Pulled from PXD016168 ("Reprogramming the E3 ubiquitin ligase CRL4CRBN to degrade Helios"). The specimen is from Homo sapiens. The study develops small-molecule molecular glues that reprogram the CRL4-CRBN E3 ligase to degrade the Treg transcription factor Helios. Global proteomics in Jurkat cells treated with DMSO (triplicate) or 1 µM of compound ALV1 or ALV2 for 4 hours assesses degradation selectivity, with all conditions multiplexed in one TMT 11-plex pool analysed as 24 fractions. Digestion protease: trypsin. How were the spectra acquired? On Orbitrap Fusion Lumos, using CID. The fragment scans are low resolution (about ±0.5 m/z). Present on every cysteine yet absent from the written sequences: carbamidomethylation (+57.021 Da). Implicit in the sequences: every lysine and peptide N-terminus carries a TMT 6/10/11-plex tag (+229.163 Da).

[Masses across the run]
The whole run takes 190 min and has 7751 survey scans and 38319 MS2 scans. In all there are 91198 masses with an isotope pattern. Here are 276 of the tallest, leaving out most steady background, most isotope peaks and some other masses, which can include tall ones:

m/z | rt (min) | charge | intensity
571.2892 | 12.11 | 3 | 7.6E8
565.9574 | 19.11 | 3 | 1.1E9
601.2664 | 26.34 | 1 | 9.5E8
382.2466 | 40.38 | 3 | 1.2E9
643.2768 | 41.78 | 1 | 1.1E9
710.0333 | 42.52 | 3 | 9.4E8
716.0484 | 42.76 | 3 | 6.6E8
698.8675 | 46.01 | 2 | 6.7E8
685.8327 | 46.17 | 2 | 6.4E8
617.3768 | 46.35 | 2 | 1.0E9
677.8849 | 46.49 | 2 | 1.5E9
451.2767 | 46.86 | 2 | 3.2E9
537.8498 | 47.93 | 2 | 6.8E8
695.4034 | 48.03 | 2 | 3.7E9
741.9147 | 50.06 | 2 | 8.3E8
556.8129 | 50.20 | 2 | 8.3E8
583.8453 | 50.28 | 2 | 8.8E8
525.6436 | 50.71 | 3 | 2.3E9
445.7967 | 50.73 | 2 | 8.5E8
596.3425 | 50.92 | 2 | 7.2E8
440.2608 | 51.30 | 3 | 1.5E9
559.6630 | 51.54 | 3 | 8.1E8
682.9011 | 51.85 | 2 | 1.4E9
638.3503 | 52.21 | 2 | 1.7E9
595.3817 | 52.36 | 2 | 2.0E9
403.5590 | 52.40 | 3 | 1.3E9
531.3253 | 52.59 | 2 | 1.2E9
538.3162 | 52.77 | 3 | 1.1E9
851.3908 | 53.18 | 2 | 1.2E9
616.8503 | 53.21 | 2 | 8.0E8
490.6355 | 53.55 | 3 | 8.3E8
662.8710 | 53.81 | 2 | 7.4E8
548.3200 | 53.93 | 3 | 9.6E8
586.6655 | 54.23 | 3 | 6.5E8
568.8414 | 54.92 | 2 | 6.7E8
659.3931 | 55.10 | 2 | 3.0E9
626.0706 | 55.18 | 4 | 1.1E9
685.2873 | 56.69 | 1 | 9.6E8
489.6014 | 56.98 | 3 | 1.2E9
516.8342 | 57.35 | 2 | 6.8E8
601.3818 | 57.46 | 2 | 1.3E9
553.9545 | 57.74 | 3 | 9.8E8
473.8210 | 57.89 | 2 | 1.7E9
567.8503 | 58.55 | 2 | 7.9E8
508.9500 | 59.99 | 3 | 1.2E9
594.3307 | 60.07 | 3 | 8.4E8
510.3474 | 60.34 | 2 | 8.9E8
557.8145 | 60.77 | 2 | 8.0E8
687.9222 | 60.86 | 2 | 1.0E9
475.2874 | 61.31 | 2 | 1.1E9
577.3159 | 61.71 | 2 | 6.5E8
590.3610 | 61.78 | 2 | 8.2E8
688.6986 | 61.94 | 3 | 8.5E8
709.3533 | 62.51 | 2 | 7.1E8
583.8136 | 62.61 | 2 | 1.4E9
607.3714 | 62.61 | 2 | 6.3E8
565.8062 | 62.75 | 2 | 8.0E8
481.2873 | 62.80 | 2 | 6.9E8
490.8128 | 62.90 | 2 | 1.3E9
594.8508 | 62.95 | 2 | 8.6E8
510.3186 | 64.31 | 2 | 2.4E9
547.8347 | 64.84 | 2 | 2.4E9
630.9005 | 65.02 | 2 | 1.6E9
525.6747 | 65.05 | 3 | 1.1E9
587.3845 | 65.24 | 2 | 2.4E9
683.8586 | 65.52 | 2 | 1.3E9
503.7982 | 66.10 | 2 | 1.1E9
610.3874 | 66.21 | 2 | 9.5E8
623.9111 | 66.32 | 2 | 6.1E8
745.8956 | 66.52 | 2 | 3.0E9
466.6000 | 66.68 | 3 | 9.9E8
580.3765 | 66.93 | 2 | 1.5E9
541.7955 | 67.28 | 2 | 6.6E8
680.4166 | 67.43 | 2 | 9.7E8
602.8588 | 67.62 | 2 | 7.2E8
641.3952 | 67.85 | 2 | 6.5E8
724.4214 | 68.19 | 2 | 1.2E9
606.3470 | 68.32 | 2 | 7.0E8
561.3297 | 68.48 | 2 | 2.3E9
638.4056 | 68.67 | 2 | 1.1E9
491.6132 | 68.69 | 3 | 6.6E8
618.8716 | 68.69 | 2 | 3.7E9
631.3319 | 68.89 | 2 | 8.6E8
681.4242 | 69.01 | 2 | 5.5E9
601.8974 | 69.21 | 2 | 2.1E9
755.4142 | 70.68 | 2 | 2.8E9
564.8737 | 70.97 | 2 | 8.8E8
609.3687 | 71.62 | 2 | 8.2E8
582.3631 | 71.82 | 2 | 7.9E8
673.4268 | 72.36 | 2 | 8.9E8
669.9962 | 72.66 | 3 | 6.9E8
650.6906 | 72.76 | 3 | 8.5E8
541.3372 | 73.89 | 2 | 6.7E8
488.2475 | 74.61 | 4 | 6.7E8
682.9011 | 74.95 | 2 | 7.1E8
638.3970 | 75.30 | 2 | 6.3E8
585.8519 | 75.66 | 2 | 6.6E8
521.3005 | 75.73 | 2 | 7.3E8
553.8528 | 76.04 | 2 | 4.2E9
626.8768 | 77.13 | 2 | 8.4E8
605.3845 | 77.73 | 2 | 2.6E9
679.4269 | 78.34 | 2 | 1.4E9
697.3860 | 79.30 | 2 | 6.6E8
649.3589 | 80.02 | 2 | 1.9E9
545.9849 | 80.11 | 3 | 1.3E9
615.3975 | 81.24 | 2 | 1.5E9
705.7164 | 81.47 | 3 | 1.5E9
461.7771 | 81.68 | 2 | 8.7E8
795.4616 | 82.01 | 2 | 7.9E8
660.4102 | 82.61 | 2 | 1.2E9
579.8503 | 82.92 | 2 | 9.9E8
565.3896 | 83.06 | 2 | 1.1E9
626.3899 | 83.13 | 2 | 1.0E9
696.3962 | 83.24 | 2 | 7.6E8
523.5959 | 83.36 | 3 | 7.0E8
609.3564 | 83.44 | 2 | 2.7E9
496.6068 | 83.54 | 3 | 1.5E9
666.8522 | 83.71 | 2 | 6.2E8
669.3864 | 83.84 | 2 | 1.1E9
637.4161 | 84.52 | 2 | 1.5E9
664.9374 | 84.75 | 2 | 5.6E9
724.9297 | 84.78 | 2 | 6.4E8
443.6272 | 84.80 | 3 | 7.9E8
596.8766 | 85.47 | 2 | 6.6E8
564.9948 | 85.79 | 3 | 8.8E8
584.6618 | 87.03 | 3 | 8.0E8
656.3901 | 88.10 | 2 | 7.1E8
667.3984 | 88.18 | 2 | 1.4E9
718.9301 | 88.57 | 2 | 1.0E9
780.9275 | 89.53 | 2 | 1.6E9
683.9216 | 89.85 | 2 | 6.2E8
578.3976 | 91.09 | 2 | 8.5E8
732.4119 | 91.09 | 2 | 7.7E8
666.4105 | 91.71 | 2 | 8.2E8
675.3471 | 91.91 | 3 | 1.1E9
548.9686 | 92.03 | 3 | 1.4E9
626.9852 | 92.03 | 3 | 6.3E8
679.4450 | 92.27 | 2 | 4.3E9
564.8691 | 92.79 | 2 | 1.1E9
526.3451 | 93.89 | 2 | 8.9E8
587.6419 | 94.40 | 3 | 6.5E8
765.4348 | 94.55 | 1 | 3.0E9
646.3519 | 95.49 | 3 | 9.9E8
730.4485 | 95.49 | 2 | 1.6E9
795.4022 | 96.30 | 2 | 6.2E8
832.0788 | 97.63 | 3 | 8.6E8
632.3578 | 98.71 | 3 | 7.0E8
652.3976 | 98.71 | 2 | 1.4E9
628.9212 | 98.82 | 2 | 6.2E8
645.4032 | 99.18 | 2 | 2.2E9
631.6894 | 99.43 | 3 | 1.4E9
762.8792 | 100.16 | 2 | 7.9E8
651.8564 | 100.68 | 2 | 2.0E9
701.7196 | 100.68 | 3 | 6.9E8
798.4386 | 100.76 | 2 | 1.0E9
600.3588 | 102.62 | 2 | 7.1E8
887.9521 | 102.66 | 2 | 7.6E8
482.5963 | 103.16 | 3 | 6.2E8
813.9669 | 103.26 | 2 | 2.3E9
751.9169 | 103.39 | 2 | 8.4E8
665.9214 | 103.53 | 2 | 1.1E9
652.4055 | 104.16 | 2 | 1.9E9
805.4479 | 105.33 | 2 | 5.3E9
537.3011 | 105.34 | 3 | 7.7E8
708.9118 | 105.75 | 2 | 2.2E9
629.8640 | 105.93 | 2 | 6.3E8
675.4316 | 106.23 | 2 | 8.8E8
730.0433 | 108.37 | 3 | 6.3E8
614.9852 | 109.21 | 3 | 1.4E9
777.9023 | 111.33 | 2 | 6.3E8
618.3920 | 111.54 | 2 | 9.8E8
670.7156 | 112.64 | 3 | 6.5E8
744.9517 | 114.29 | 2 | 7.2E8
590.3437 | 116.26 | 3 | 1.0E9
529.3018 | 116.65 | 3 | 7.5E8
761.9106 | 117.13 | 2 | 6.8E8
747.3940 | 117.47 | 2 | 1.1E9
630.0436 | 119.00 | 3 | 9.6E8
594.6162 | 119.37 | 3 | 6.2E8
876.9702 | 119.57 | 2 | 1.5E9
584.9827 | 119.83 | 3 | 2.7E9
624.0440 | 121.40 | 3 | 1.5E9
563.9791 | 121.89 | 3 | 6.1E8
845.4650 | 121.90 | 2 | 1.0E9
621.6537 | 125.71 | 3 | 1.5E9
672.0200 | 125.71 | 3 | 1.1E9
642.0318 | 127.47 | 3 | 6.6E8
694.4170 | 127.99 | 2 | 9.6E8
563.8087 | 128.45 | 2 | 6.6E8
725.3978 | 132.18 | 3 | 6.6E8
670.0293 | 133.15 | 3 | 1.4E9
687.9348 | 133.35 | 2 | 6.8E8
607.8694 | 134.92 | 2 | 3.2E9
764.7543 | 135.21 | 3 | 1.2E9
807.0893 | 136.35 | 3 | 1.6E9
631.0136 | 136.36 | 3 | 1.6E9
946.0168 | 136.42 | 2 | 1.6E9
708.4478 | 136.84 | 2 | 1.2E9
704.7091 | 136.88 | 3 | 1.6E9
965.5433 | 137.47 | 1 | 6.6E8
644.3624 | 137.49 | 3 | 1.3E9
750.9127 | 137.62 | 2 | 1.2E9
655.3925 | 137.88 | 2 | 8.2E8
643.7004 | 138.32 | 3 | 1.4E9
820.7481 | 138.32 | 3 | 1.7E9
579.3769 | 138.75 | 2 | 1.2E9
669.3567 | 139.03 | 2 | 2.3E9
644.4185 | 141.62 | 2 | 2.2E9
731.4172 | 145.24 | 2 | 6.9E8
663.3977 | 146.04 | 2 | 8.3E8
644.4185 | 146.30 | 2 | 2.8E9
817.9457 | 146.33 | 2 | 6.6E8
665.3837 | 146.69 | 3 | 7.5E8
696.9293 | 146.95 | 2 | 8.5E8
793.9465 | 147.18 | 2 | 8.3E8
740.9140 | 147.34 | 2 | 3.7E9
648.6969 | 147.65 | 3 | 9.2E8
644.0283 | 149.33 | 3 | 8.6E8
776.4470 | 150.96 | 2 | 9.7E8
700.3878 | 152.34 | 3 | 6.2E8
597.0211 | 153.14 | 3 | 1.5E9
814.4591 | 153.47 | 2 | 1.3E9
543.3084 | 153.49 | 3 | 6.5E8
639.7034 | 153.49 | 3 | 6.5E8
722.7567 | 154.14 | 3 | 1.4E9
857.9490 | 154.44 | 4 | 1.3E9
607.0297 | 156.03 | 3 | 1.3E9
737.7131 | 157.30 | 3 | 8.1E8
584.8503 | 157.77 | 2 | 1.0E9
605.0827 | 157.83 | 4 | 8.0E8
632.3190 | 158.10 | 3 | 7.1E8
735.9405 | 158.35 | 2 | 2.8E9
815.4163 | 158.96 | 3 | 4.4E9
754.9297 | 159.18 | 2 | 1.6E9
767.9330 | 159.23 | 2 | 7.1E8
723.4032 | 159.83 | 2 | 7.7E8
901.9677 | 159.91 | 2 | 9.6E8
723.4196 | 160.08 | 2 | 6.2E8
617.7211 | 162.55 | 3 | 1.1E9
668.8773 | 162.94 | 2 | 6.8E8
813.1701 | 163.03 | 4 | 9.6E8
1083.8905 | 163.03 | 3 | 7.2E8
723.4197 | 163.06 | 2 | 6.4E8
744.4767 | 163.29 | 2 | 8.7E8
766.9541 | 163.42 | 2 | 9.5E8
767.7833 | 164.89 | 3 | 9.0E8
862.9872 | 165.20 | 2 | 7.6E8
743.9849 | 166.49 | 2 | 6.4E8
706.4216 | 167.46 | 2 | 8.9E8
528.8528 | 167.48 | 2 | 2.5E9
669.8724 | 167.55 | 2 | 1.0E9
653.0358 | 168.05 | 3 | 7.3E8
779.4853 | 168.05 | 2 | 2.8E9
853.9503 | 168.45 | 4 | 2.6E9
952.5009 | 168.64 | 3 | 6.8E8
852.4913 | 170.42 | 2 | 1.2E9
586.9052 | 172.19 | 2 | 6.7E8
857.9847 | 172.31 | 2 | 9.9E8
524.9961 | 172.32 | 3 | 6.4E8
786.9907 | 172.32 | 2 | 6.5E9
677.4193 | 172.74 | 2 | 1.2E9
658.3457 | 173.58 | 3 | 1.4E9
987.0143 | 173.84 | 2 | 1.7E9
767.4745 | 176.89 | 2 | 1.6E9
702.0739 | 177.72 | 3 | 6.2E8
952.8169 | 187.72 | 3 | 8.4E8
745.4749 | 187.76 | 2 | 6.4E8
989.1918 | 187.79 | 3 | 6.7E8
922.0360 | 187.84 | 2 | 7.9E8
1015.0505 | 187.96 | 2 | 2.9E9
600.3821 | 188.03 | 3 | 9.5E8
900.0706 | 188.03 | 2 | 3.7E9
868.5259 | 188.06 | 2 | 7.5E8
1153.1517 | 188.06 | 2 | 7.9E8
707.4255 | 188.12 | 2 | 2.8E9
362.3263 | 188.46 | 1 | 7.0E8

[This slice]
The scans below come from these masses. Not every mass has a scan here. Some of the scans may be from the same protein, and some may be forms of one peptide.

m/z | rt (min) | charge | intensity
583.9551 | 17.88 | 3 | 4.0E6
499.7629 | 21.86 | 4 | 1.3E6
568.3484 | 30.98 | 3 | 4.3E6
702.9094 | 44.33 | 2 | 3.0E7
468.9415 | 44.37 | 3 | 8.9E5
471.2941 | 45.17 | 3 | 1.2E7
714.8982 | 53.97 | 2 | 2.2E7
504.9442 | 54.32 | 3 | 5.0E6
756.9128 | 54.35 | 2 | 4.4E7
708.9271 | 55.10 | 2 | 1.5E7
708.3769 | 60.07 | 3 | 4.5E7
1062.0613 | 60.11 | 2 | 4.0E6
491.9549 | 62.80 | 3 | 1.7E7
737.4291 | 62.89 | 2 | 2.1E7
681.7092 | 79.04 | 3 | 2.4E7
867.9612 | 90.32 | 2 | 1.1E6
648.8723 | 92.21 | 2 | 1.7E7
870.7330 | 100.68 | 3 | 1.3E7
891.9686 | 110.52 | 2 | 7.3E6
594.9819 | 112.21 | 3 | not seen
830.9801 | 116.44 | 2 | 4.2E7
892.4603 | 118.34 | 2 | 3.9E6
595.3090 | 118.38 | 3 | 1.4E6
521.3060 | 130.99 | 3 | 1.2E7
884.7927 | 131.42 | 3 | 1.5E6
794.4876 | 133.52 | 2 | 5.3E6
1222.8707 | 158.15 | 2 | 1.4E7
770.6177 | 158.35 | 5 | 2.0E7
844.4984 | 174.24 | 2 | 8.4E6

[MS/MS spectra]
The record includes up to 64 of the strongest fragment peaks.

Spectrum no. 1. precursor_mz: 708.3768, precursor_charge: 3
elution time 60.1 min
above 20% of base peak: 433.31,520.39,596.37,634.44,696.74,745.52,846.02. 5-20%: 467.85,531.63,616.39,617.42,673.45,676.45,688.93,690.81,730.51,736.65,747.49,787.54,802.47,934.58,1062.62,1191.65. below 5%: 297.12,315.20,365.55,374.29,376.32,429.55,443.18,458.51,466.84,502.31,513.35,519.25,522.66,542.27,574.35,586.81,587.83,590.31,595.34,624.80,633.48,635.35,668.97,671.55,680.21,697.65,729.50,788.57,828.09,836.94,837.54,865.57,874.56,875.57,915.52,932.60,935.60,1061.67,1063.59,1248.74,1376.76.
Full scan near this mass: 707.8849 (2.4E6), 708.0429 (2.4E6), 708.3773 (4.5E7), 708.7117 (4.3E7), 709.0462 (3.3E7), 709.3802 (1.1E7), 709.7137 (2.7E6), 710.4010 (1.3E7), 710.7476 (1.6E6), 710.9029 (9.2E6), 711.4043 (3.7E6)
Likeliest peptide: ESQVNFQEGQLNSGK - firm
Source protein: Centromere protein F (CENPF, P49454)
What each peak is: 376.32 (y1+), 433.31 (y2+), 520.39 (y3+), 634.44 (y4+), 747.49 (y5+), 374.29 (y5++), 932.60 (y7+), 466.84 (y7++), 1061.67 (y8+), 595.34 (y9++), 668.97 (y10++), 574.35 (b3+), 673.45 (b4+), 787.54 (b5+), 934.58 (b6+), 1062.62 (b7+), 1191.65 (b8+), 596.37 (b8++), 1248.74 (b9+), 624.80 (b9++), 1376.76 (b10+), 688.93 (b10++), 745.52 (b11++), 802.47 (b12++), 846.02 (b13++), 502.31 (y3-H2O+), 729.50 (y5-H2O+), 730.51 (y5-NH3+), 915.52 (y7-NH3+), 836.94 (b13-H2O++), 865.57 (b14-H2O++), 635.35 (y4+ isotope), 788.57 (b5+ isotope), 935.60 (b6+ isotope), 1063.59 (b7+ isotope)

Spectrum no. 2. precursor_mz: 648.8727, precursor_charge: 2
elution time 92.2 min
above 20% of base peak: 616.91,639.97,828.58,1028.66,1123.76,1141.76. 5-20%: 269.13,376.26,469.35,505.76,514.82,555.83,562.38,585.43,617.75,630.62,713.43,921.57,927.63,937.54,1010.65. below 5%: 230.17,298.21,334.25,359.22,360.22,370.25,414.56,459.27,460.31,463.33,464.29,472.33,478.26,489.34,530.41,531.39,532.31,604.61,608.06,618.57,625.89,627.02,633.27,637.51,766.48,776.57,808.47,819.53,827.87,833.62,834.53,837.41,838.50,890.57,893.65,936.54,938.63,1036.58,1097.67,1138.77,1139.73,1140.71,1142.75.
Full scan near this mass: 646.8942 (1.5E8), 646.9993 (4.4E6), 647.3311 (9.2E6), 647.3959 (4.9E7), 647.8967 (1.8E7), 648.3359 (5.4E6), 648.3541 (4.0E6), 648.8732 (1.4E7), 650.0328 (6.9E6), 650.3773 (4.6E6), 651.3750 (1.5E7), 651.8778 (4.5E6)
Likeliest peptide: EIIQDVTLH - firm
Source protein: RuvB-like 1 (RUVBL1, Q9Y265)
What each peak is: 269.13 (y2+), 370.25 (y3+), 469.35 (y4+), 359.22 (b1+), 472.33 (b2+), 585.43 (b3+), 713.43 (b4+), 828.58 (b5+), 927.63 (b6+), 1028.66 (b7+), 1141.76 (b8+), 808.47 (y7-NH3+), 921.57 (y8-NH3+), 1010.65 (b7-H2O+), 1123.76 (b8-H2O+), 639.97 (precursor-H2O++), 1142.75 (b8+ isotope)

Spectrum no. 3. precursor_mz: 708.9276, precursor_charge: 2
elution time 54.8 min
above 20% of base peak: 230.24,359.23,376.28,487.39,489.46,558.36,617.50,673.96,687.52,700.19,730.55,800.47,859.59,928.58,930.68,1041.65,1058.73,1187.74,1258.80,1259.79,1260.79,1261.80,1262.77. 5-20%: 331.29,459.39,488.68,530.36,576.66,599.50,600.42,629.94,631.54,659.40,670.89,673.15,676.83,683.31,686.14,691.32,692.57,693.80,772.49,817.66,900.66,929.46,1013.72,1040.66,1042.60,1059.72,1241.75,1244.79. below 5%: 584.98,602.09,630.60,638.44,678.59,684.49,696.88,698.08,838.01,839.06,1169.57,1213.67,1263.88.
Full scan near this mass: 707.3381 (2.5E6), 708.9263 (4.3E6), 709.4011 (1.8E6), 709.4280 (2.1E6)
Likeliest peptide: EQAEIQIK - firm
Source protein: Centromere protein F (CENPF, P49454)
What each peak is: 376.28 (y1+), 489.46 (y2+), 617.50 (y3+), 730.55 (y4+), 859.59 (y5+), 930.68 (y6+), 1058.73 (y7+), 359.23 (b1+), 487.39 (b2+), 558.36 (b3+), 687.52 (b4+), 800.47 (b5+), 928.58 (b6+), 1041.65 (b7+), 599.50 (y3-H2O+), 600.42 (y3-NH3+), 1040.66 (y7-H2O+), 331.29 (a1+), 459.39 (a2+), 530.36 (a3+), 659.40 (a4+), 772.49 (a5+), 900.66 (a6+), 1013.72 (a7+), 700.19 (precursor-H2O++), 929.46 (b6+ isotope), 1042.60 (b7+ isotope), 1059.72 (y7+ isotope)

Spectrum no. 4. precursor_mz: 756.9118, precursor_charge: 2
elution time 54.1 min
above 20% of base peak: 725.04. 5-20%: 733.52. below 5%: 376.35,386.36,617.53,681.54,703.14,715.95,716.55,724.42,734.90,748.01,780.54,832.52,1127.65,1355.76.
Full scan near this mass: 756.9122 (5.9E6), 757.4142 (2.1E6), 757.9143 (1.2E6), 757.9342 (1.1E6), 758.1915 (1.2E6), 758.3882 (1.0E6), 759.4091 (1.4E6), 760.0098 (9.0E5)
Likeliest peptide: GVTMDVGM[+15.9949]TK - good
Source protein: HBS1-like protein (HBS1L, Q9Y450)
What each peak is: 376.35 (y1+), 681.54 (y4+), 780.54 (y5+), 386.36 (b2+), 733.52 (b5+), 832.52 (b6+), 716.55 (b5-NH3+), 748.01 (precursor-H2O++)

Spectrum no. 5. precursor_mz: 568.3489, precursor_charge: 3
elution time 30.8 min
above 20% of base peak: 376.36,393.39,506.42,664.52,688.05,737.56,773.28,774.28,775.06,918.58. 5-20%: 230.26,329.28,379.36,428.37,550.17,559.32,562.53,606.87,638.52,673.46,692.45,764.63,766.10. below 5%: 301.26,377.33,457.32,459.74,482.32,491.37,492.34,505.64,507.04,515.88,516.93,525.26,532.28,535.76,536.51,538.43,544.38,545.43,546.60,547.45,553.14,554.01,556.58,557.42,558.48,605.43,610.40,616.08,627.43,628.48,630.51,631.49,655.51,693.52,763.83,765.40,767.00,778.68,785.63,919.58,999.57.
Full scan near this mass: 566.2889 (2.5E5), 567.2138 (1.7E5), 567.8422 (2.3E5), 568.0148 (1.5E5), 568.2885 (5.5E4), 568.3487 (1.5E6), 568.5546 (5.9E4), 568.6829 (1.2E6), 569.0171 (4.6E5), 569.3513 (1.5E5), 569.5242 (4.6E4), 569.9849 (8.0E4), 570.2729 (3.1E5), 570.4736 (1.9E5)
Likeliest peptide: VVKPESNDK - firm
Source protein: DIS3-like exonuclease 2 (DIS3L2, Q8IYB7)
What each peak is: 376.36 (y1+), 491.37 (y2+), 605.43 (y3+), 692.45 (y4+), 918.58 (y6+), 638.52 (y7++), 688.05 (y8++), 329.28 (b1+), 428.37 (b2+), 785.63 (b3+), 393.39 (b3++), 506.42 (b5++), 606.87 (b7++), 664.52 (b8++), 301.26 (a1+), 562.53 (precursor-H2O+++), 377.33 (y1+ isotope), 693.52 (y4+ isotope), 919.58 (y6+ isotope)

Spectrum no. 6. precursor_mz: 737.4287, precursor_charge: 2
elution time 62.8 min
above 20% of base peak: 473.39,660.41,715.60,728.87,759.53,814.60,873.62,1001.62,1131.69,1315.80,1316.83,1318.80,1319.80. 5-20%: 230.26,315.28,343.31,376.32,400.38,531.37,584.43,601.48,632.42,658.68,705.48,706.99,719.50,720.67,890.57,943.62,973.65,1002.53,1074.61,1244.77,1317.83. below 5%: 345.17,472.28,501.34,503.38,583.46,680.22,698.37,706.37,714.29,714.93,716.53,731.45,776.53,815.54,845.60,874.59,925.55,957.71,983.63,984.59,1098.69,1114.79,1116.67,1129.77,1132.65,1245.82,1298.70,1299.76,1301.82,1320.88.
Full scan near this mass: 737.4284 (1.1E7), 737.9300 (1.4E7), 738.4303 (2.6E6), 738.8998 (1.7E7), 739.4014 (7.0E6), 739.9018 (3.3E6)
Likeliest peptide: LGMEVNQPK - firm
Source protein: Regulator of nonsense transcripts 2 (UPF2, Q9HAU5)
What each peak is: 376.32 (y1+), 473.39 (y2+), 601.48 (y3+), 715.60 (y4+), 814.60 (y5+), 943.62 (y6+), 472.28 (y6++), 1074.61 (y7+), 1131.69 (y8+), 343.31 (b1+), 400.38 (b2+), 531.37 (b3+), 660.41 (b4+), 759.53 (b5+), 873.62 (b6+), 1001.62 (b7+), 1098.69 (b8+), 583.46 (y3-H2O+), 584.43 (y3-NH3+), 925.55 (y6-H2O+), 983.63 (b7-H2O+), 984.59 (b7-NH3+), 315.28 (a1+), 503.38 (a3+), 632.42 (a4+), 731.45 (a5+), 845.60 (a6+), 973.65 (a7+), 728.87 (precursor-H2O++), 716.53 (y4+ isotope), 815.54 (y5+ isotope), 874.59 (b6+ isotope), 1002.53 (b7+ isotope), 1132.65 (y8+ isotope)

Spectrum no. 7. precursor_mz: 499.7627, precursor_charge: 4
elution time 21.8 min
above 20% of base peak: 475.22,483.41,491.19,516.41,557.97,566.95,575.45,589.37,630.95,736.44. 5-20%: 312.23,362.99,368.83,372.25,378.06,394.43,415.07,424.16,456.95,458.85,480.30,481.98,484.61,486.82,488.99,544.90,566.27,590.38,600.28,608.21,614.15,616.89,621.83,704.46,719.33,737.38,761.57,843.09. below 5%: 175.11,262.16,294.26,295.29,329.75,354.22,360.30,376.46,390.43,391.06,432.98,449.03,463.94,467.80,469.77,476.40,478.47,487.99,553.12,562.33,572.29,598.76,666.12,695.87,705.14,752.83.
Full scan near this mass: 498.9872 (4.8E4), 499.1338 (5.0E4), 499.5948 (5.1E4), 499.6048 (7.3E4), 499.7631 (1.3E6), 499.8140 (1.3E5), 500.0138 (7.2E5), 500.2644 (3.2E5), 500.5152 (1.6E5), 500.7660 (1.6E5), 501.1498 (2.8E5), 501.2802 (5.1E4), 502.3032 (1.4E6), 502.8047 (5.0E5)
Likeliest peptide: KAEEDTQFNYHR - firm
Source protein: Structural maintenance of chromosomes protein 1A (SMC1A, Q14683)
What each peak is: 175.11 (y1+), 312.23 (y2+), 475.22 (y3+), 589.37 (y4+), 736.44 (y5+), 368.83 (y5++), 432.98 (y6++), 483.41 (y7++), 394.43 (b3++), 458.85 (b4++), 516.41 (b5++), 566.95 (b6++), 630.95 (b7++), 704.46 (b8++), 761.57 (b9++), 843.09 (b10++), 608.21 (b11+++), 557.97 (b6-H2O++), 621.83 (b7-H2O++), 476.40 (y3+ isotope), 590.38 (y4+ isotope), 737.38 (y5+ isotope)

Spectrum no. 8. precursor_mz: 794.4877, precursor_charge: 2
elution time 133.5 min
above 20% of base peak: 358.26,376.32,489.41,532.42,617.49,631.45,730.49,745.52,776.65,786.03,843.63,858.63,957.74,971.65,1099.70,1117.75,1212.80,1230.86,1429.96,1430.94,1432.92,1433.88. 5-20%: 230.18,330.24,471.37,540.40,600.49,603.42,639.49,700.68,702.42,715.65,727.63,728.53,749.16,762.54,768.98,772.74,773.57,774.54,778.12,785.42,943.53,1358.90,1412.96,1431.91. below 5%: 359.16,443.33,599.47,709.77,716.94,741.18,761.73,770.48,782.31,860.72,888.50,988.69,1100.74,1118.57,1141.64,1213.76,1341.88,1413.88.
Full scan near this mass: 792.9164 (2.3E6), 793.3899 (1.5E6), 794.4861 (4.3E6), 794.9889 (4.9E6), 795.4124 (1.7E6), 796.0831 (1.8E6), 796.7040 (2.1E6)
Likeliest peptide: QLCVLQQLK - firm
Source protein: Centromere protein F (CENPF, P49454)
What each peak is: 376.32 (y1+), 489.41 (y2+), 617.49 (y3+), 745.52 (y4+), 858.63 (y5+), 957.74 (y6+), 1117.75 (y7+), 1230.86 (y8+), 358.26 (b1+), 471.37 (b2+), 631.45 (b3+), 730.49 (b4+), 843.63 (b5+), 971.65 (b6+), 1099.70 (b7+), 1212.80 (b8+), 599.47 (y3-H2O+), 600.49 (y3-NH3+), 727.63 (y4-H2O+), 728.53 (y4-NH3+), 330.24 (a1+), 443.33 (a2+), 603.42 (a3+), 702.42 (a4+), 785.42 (precursor-H2O++), 359.16 (b1+ isotope), 1118.57 (y7+ isotope)

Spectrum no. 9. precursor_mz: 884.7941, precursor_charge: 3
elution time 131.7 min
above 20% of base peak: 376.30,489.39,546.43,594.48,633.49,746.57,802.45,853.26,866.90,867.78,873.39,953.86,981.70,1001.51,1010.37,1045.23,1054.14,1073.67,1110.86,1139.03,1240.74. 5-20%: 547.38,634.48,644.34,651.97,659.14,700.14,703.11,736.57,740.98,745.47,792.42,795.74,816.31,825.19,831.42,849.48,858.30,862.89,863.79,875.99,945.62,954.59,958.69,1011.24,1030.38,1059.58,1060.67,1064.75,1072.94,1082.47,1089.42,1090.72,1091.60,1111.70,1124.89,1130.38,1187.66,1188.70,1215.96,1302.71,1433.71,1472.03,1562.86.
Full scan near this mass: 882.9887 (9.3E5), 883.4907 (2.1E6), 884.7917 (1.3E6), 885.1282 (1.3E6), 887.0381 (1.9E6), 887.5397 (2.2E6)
Likeliest peptide: GDLETSNLQDMQ[+0.9840]SQEISGLK - tentative; alternatively GDLETSNLQDMQSQEISGLK at M+1 - speculative; alternatively GDLETSNLQDMQSQ[+0.9840]EISGLK - speculative
Source protein: Centromere protein F (CENPF, P49454)
What each peak is (first sequence): 376.30 (y1+), 489.39 (y2+), 546.43 (y3+), 633.49 (y4+), 746.57 (y5+), 1090.72 (y8+), 954.59 (y15++), 644.34 (b4+), 745.47 (b5+), 1059.58 (b8+), 1187.66 (b9+), 1302.71 (b10+), 651.97 (b10++), 1433.71 (b11+), 1562.86 (b12+), 953.86 (b15++), 1010.37 (b16++), 1054.14 (b17++), 1082.47 (b18++), 1139.03 (b19++), 1001.51 (b16-H2O++), 1045.23 (b17-H2O++), 1073.67 (y8-NH3+ or b18-H2O++), 547.38 (y3+ isotope), 634.48 (y4+ isotope), 1060.67 (b8+ isotope), 1091.60 (y8+ isotope)

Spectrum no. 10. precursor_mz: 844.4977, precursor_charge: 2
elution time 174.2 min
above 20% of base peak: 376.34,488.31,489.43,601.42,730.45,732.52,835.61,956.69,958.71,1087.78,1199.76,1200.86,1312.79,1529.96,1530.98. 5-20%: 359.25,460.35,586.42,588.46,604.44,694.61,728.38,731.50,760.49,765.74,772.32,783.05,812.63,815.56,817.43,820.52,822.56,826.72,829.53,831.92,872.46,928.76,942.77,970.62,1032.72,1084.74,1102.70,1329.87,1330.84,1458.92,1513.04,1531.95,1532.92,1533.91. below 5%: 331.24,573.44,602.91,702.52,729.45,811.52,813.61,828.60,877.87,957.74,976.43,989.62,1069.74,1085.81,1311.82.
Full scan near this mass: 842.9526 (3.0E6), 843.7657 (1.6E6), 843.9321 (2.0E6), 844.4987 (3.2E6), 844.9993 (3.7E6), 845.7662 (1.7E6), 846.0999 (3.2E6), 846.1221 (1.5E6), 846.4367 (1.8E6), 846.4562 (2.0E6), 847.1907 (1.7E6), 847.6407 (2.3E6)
Likeliest peptide: EEIELLQDLK - firm
Source protein: PHD finger protein 11 (PHF11, Q9UIL8)
What each peak is: 376.34 (y1+), 489.43 (y2+), 604.44 (y3+), 732.52 (y4+), 958.71 (y6+), 1087.78 (y7+), 1200.86 (y8+), 1329.87 (y9+), 359.25 (b1+), 488.31 (b2+), 601.42 (b3+), 730.45 (b4+), 956.69 (b6+), 1084.74 (b7+), 1199.76 (b8+), 1312.79 (b9+), 586.42 (y3-H2O+), 828.60 (y5-NH3+), 1069.74 (y7-H2O+), 1311.82 (y9-H2O+), 331.24 (a1+), 460.35 (a2+), 573.44 (a3+), 702.52 (a4+), 815.56 (a5+), 835.61 (precursor-H2O++), 731.50 (b4+ isotope), 957.74 (b6+ isotope), 1085.81 (b7+ isotope), 1330.84 (y9+ isotope)

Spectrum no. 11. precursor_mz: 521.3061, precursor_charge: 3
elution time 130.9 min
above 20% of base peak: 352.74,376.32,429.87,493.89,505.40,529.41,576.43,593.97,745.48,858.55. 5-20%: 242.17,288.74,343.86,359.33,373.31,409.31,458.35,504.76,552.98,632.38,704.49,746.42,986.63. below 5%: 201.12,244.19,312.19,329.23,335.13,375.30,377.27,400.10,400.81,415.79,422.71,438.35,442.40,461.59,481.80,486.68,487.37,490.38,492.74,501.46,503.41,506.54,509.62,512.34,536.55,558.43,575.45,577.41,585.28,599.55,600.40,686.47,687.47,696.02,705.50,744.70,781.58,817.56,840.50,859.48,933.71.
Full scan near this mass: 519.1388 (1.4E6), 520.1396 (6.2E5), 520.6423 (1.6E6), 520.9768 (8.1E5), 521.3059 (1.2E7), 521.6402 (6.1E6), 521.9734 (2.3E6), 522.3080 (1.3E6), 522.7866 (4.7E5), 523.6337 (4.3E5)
Likeliest peptide: ICEILQAEK - firm
Source protein: Centromere protein F (CENPF, P49454)
What each peak is: 376.32 (y1+), 505.40 (y2+), 576.43 (y3+), 288.74 (y3++), 704.49 (y4+), 352.74 (y4++), 817.56 (y5+), 409.31 (y5++), 632.38 (b3+), 745.48 (b4+), 373.31 (b4++), 858.55 (b5+), 429.87 (b5++), 986.63 (b6+), 493.89 (b6++), 529.41 (b7++), 593.97 (b8++), 359.33 (y1-NH3+), 487.37 (y2-H2O+), 558.43 (y3-H2O+), 687.47 (y4-NH3+), 343.86 (y4-H2O++), 377.27 (y1+ isotope), 506.54 (y2+ isotope), 577.41 (y3+ isotope), 705.50 (y4+ isotope), 746.42 (b4+ isotope), 859.48 (b5+ isotope)

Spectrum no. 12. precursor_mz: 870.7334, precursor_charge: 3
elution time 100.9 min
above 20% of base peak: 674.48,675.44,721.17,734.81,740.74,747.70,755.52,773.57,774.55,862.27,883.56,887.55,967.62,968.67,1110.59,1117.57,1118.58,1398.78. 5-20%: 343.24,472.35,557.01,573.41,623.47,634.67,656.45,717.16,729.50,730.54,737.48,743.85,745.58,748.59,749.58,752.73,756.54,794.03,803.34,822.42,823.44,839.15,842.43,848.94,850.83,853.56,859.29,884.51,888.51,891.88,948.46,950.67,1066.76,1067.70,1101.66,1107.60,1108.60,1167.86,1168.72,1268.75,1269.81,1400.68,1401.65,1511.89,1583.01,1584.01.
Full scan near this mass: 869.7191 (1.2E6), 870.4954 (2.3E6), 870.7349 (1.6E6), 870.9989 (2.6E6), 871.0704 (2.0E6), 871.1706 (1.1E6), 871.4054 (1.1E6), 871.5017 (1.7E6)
Likeliest peptide: no reliable match

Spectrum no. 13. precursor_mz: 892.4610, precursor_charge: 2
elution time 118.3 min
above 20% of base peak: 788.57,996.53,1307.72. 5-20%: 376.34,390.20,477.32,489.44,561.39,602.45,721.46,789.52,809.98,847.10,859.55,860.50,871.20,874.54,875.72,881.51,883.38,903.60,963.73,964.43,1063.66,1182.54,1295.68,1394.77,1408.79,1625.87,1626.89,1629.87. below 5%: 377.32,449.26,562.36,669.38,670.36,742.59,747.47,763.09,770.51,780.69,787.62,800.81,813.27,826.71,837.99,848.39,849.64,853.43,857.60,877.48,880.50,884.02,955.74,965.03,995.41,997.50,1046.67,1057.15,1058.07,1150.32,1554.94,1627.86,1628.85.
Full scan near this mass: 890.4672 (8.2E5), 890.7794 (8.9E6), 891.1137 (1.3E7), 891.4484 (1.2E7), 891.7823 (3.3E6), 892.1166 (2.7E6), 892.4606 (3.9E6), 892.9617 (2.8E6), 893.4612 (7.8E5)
Likeliest peptide: CSPFCN[+0.9840]GEILK - firm
Source protein: Cap-specific mRNA (nucleoside-2'-O-)-methyltransferase 2 (CMTR2, Q8IYT2)
What each peak is: 376.34 (y1+), 489.44 (y2+), 602.45 (y3+), 788.57 (y5+), 903.60 (y6+), 1063.66 (y7+), 1307.72 (y9+), 1394.77 (y10+), 390.20 (b1+), 477.32 (b2+), 721.46 (b4+), 881.51 (b5+), 996.53 (b6+), 1182.54 (b8+), 1295.68 (b9+), 1408.79 (b10+), 770.51 (y5-H2O+), 1046.67 (y7-NH3+), 449.26 (a2+), 853.43 (a5+), 883.38 (precursor-H2O++), 377.32 (y1+ isotope), 789.52 (y5+ isotope), 997.50 (b6+ isotope)

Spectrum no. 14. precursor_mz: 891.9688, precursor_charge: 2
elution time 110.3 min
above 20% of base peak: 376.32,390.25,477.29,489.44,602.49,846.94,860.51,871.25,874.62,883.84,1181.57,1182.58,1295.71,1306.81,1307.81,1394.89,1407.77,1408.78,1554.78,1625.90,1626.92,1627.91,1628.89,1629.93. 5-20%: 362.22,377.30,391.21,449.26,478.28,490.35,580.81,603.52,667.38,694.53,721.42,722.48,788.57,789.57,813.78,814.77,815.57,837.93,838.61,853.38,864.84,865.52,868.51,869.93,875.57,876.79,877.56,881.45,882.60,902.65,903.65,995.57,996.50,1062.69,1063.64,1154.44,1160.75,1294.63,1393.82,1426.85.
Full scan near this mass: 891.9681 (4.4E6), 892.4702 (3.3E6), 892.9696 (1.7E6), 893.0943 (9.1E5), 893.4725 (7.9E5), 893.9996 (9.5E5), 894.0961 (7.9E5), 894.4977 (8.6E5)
Relative to scan 13, the neutral mass is about 0.98 Da lighter. Shared peaks include scan 13's b1+, b2+, b4+, b5+, y1+, y2+, y3+ and y5+.
Likeliest peptide: CSPFCNGEILK - firm
Source protein: Cap-specific mRNA (nucleoside-2'-O-)-methyltransferase 2 (CMTR2, Q8IYT2)
What each peak is: 376.32 (y1+), 489.44 (y2+), 602.49 (y3+), 788.57 (y5+), 902.65 (y6+), 1062.69 (y7+), 1306.81 (y9+), 1393.82 (y10+), 390.25 (b1+), 477.29 (b2+), 721.42 (b4+), 881.45 (b5+), 995.57 (b6+), 1181.57 (b8+), 1294.63 (b9+), 1407.77 (b10+), 362.22 (a1+), 449.26 (a2+), 883.84 (precursor-NH3++), 391.21 (b1+ isotope), 478.28 (b2+ isotope), 490.35 (y2+ isotope), 722.48 (b4+ isotope)

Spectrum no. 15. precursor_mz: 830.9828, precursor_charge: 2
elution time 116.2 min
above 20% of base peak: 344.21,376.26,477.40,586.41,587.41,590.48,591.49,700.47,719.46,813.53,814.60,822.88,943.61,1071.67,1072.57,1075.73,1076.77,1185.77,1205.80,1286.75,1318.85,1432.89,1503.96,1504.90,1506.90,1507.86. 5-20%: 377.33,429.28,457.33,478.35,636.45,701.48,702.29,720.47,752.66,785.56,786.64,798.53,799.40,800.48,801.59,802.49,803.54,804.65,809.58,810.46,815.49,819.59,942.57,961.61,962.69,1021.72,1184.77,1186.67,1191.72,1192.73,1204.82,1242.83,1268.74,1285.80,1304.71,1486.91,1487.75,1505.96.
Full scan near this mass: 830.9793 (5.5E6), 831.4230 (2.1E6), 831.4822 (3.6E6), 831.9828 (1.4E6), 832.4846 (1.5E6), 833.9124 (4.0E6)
Likeliest peptide: NLENELELTK - firm
Source protein: Centromere protein F (CENPF, P49454)
What each peak is: 376.26 (y1+), 477.40 (y2+), 590.48 (y3+), 719.46 (y4+), 961.61 (y6+), 1075.73 (y7+), 1204.82 (y8+), 344.21 (b1+), 457.33 (b2+), 586.41 (b3+), 700.47 (b4+), 942.57 (b6+), 1071.67 (b7+), 1184.77 (b8+), 1285.80 (b9+), 1268.74 (b9-NH3+), 429.28 (a2+), 801.59 (a5+), 822.88 (precursor-NH3++), 377.33 (y1+ isotope), 478.35 (y2+ isotope), 720.47 (y4+ isotope)

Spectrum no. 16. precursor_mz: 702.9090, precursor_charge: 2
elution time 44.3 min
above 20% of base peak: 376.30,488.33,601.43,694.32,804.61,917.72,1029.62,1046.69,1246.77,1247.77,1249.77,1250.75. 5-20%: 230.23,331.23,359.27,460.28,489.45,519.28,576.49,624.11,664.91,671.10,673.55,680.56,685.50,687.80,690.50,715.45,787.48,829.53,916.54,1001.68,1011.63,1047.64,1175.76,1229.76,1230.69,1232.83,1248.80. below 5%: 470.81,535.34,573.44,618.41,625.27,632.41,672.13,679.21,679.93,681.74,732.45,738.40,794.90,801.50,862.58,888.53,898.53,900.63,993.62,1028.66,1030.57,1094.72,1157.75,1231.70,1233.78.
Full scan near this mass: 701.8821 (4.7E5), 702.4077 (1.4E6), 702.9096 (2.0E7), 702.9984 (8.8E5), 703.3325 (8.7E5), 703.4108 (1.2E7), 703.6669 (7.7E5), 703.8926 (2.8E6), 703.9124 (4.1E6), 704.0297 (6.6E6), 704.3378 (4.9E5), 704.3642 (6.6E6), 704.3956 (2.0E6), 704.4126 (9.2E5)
Likeliest peptide: EELNNSLK - firm
Source protein: Centromere protein F (CENPF, P49454)
What each peak is: 376.30 (y1+), 489.45 (y2+), 576.49 (y3+), 690.50 (y4+), 804.61 (y5+), 917.72 (y6+), 1046.69 (y7+), 359.27 (b1+), 488.33 (b2+), 601.43 (b3+), 715.45 (b4+), 829.53 (b5+), 916.54 (b6+), 1029.62 (b7+), 673.55 (y4-NH3+), 787.48 (y5-NH3+), 900.63 (y6-NH3+), 1028.66 (y7-H2O+), 898.53 (b6-H2O+), 1011.63 (b7-H2O+), 331.23 (a1+), 460.28 (a2+), 573.44 (a3+), 801.50 (a5+), 888.53 (a6+), 1001.68 (a7+), 694.32 (precursor-H2O++), 1030.57 (b7+ isotope), 1047.64 (y7+ isotope)

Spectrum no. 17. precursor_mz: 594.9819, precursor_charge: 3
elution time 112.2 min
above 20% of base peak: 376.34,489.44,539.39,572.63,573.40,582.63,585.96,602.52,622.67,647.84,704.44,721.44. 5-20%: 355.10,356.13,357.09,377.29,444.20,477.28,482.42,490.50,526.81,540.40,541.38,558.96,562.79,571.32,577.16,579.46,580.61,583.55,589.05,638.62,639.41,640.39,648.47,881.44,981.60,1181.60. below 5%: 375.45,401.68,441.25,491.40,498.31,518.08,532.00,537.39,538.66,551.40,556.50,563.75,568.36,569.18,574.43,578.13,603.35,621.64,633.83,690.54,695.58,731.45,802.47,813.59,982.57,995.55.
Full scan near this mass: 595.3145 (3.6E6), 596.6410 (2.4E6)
Same neutral mass as scan 14, in a different charge state, but 2 min later. The peaks in common include scan 14's b2+, b4+, b5+, b6+, b8+, y1+, y2+ and y3+.
Likeliest peptide: CSPFCNGEILK - firm
Source protein: Cap-specific mRNA (nucleoside-2'-O-)-methyltransferase 2 (CMTR2, Q8IYT2)
What each peak is: 376.34 (y1+), 489.44 (y2+), 602.52 (y3+), 532.00 (y7++), 477.28 (b2+), 721.44 (b4+), 881.44 (b5+), 441.25 (b5++), 995.55 (b6+), 498.31 (b6++), 526.81 (b7++), 1181.60 (b8+), 647.84 (b9++), 704.44 (b10++), 582.63 (b8-H2O++), 377.29 (y1+ isotope), 490.50 (y2+ isotope), 603.35 (y3+ isotope)

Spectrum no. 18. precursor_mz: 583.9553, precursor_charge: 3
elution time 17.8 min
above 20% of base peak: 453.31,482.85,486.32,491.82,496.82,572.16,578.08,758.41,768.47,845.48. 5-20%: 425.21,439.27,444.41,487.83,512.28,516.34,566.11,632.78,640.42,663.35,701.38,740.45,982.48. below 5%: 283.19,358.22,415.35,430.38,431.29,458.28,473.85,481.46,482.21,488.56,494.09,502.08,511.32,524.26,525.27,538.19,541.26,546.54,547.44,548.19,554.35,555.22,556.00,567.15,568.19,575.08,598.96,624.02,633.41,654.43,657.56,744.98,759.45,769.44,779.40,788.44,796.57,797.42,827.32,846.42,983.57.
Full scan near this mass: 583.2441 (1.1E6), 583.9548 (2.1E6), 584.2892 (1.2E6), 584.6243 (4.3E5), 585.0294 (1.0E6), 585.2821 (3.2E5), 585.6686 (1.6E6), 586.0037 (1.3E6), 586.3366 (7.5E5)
Likeliest peptide: QGAPGQHSGFEYSR - firm
Source protein: Cystathionine gamma-lyase (CTH, P32929)
What each peak is: 425.21 (y3+), 554.35 (y4+), 701.38 (y5+), 758.41 (y6+), 845.48 (y7+), 982.48 (y8+), 491.82 (y8++), 632.78 (y11++), 358.22 (b1+), 415.35 (b2+), 486.32 (b3+), 640.42 (b5+), 768.47 (b6+), 453.31 (b7++), 496.82 (b8++), 525.27 (b9++), 663.35 (b11++), 744.98 (b12++), 788.44 (b13++), 482.85 (y8-H2O++), 578.08 (precursor-H2O+++), 759.45 (y6+ isotope), 769.44 (b6+ isotope), 846.42 (y7+ isotope), 983.57 (y8+ isotope)

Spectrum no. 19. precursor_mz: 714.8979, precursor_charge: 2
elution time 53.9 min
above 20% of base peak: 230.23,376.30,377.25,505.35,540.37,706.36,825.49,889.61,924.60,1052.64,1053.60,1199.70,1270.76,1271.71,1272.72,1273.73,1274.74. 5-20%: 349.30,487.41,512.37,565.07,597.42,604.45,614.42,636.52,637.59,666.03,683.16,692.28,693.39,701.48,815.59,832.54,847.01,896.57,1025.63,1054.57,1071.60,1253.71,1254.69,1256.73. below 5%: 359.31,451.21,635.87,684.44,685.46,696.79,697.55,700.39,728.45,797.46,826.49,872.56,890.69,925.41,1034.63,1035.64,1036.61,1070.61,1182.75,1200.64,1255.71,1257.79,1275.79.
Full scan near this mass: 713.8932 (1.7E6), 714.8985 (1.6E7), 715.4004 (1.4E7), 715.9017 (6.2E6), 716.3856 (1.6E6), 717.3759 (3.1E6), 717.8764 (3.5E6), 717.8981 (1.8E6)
Likeliest peptide: FYGNNVEK - firm
Source protein: Sentrin-specific protease 6 (SENP6, Q9GZR1)
What each peak is: 376.30 (y1+), 505.35 (y2+), 604.45 (y3+), 832.54 (y5+), 889.61 (y6+), 1052.64 (y7+), 540.37 (b2+), 597.42 (b3+), 825.49 (b5+), 924.60 (b6+), 359.31 (y1-NH3+), 487.41 (y2-H2O+), 700.39 (y4-H2O+), 701.48 (y4-NH3+), 815.59 (y5-NH3+), 872.56 (y6-NH3+), 1034.63 (y7-H2O+), 349.30 (a1+), 512.37 (a2+), 797.46 (a5+), 896.57 (a6+), 1025.63 (a7+), 706.36 (precursor-H2O++), 826.49 (b5+ isotope), 890.69 (y6+ isotope), 925.41 (b6+ isotope)

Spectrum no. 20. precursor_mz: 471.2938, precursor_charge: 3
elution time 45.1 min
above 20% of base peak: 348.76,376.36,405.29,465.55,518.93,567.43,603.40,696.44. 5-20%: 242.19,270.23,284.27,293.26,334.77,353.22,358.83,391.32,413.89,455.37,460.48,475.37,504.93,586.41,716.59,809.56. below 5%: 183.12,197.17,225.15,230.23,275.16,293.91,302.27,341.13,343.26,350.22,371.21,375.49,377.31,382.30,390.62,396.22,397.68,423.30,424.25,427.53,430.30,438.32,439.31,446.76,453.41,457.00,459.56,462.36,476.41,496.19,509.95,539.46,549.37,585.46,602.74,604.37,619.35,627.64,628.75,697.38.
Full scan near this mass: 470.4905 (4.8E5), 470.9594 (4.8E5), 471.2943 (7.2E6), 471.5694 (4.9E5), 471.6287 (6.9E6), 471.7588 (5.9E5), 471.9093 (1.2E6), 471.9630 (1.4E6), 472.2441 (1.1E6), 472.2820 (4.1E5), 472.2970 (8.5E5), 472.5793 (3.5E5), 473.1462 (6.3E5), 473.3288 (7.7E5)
Likeliest peptide: ISHELQVK - firm
Source protein: Centromere protein F (CENPF, P49454)
What each peak is: 376.36 (y1+), 475.37 (y2+), 603.40 (y3+), 302.27 (y3++), 716.59 (y4+), 358.83 (y4++), 430.30 (b2+), 567.43 (b3+), 284.27 (b3++), 696.44 (b4+), 348.76 (b4++), 809.56 (b5+), 405.29 (b5++), 518.93 (b7++), 585.46 (y3-H2O+), 586.41 (y3-NH3+), 549.37 (b3-H2O+), 465.55 (precursor-H2O+++), 377.31 (y1+ isotope), 476.41 (y2+ isotope), 604.37 (y3+ isotope), 697.38 (b4+ isotope)

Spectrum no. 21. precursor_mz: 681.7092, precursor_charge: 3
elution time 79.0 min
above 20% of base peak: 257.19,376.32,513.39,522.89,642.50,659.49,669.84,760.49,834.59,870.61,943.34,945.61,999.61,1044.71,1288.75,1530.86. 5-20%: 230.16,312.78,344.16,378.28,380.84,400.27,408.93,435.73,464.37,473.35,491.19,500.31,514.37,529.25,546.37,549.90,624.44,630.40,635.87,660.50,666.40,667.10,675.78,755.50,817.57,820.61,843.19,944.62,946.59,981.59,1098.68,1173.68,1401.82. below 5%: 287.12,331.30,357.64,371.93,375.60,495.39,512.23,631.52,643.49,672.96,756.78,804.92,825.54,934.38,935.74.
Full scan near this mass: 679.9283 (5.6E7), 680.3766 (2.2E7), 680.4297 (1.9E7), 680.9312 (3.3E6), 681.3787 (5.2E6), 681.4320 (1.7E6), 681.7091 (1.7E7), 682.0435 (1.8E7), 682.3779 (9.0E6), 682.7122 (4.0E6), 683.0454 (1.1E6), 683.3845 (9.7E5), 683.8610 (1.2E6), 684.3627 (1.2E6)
Likeliest peptide: TSQLTGQVEDLEHK - firm
Source protein: Centromere protein F (CENPF, P49454)
What each peak is: 376.32 (y1+), 513.39 (y2+), 257.19 (y2++), 642.50 (y3+), 755.50 (y4+), 378.28 (y4++), 870.61 (y5+), 435.73 (y5++), 999.61 (y6+), 1098.68 (y7+), 549.90 (y7++), 331.30 (b1+), 546.37 (b3+), 659.49 (b4+), 760.49 (b5+), 380.84 (b5++), 817.57 (b6+), 945.61 (b7+), 473.35 (b7++), 1044.71 (b8+), 522.89 (b8++), 1173.68 (b9+), 1288.75 (b10+), 1401.82 (b11+), 1530.86 (b12+), 834.59 (b13++), 495.39 (y2-H2O+), 624.44 (y3-H2O+), 981.59 (y6-H2O+), 400.27 (b2-H2O+), 464.37 (b7-H2O++), 635.87 (b10-H2O++), 825.54 (b13-H2O++), 500.31 (y6++ or y11+++), 675.78 (precursor-H2O+++), 514.37 (y2+ isotope), 643.49 (y3+ isotope), 660.50 (b4+ isotope), 946.59 (b7+ isotope)

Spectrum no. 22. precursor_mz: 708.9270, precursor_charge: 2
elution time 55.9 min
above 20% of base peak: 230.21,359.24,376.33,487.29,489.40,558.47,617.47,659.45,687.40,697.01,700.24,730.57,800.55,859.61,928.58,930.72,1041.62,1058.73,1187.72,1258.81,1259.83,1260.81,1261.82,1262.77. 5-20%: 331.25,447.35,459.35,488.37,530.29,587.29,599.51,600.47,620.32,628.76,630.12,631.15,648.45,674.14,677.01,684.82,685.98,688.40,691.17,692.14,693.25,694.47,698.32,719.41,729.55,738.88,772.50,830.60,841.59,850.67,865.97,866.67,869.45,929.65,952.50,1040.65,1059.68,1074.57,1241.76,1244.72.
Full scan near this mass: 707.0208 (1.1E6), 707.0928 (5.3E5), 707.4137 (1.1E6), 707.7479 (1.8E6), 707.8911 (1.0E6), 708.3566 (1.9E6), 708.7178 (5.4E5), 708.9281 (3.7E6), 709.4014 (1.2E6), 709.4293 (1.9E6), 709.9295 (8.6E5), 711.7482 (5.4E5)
The same precursor as scan 3. Recurring here: that scan's b7+, y1+, y2+, y3+, y4+, y5+, y6+ and y7+.
Likeliest peptide: EQAEIQIK - firm
Source protein: Centromere protein F (CENPF, P49454)
What each peak is: 376.33 (y1+), 489.40 (y2+), 617.47 (y3+), 730.57 (y4+), 859.61 (y5+), 930.72 (y6+), 1058.73 (y7+), 359.24 (b1+), 487.29 (b2+), 558.47 (b3+), 687.40 (b4+), 800.55 (b5+), 928.58 (b6+), 1041.62 (b7+), 599.51 (y3-H2O+), 600.47 (y3-NH3+), 841.59 (y5-H2O+), 1040.65 (y7-H2O+), 331.25 (a1+), 459.35 (a2+), 530.29 (a3+), 659.45 (a4+), 772.50 (a5+), 700.24 (precursor-H2O++), 488.37 (b2+ isotope), 688.40 (b4+ isotope), 929.65 (b6+ isotope), 1059.68 (y7+ isotope)

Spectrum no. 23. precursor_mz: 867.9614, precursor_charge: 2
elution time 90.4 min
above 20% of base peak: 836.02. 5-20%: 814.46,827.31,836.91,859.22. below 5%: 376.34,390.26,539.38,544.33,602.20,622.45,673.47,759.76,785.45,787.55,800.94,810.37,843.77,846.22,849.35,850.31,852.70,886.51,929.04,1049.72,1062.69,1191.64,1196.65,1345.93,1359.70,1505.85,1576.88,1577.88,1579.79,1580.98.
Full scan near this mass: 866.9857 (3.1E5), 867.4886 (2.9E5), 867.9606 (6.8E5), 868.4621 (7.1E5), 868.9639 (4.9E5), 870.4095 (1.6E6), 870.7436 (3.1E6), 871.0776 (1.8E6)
Likeliest peptide: NSLENVYM[+15.9949]YK - good
Source protein: BCLAF1 and THRAP3 family member 3 (BCLAF3, A2AJT9)
What each peak is: 376.34 (y1+), 539.38 (y2+), 849.35 (y4+), 673.47 (b4+), 787.55 (b5+), 886.51 (b6+), 1196.65 (b8+), 1359.70 (b9+), 859.22 (precursor-H2O++)

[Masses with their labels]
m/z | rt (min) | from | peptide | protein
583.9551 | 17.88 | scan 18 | QGAPGQHSGFEYSR | CTH
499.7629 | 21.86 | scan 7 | KAEEDTQFNYHR | SMC1A
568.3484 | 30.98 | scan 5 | VVKPESNDK | DIS3L2
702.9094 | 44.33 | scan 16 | EELNNSLK | CENPF
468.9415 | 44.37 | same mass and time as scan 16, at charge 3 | EELNNSLK | CENPF
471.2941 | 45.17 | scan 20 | ISHELQVK | CENPF
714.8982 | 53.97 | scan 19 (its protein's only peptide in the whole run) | FYGNNVEK | SENP6 (rests on one peptide)
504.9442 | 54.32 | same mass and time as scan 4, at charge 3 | GVTMDVGM[+15.9949]TK | HBS1L
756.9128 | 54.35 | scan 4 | GVTMDVGM[+15.9949]TK | HBS1L
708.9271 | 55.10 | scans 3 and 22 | EQAEIQIK | CENPF
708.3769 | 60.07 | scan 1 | ESQVNFQEGQLNSGK | CENPF
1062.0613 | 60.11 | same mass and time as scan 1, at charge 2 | ESQVNFQEGQLNSGK | CENPF
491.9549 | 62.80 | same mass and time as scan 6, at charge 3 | LGMEVNQPK | UPF2
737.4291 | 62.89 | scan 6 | LGMEVNQPK | UPF2
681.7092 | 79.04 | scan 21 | TSQLTGQVEDLEHK | CENPF
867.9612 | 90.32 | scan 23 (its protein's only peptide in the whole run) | NSLENVYM[+15.9949]YK | BCLAF3 (rests on one peptide)
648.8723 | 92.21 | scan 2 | EIIQDVTLH | RUVBL1
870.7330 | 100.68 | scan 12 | unassigned | -
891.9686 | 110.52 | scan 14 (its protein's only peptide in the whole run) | CSPFCNGEILK | CMTR2 (rests on one peptide)
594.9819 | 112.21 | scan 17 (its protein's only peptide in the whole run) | CSPFCNGEILK | CMTR2 (rests on one peptide)
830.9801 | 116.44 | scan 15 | NLENELELTK | CENPF
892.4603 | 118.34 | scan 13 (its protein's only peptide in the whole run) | CSPFCN[+0.9840]GEILK | CMTR2 (rests on one peptide)
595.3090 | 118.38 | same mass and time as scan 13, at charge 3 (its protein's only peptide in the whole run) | CSPFCN[+0.9840]GEILK | CMTR2 (rests on one peptide)
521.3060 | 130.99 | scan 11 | ICEILQAEK | CENPF
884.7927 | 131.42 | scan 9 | GDLETSNLQDMQ[+0.9840]SQEISGLK (uncertain) | CENPF
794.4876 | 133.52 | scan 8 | QLCVLQQLK | CENPF
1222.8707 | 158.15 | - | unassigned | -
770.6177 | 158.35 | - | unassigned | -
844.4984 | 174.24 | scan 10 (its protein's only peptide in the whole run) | EEIELLQDLK | PHF11 (rests on one peptide)

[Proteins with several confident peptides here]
- Scans 1, 3, 8, 9, 11, 15, 16, 20, 21 and 22: 9 peptides of Centromere protein F (CENPF, P49454). These scans cover residues 86-108, 725-738, 1243-1262, 1306-1314, 2244-2251, 2317-2325, 2592-2601 and 2754-2761 of its 3114 residues.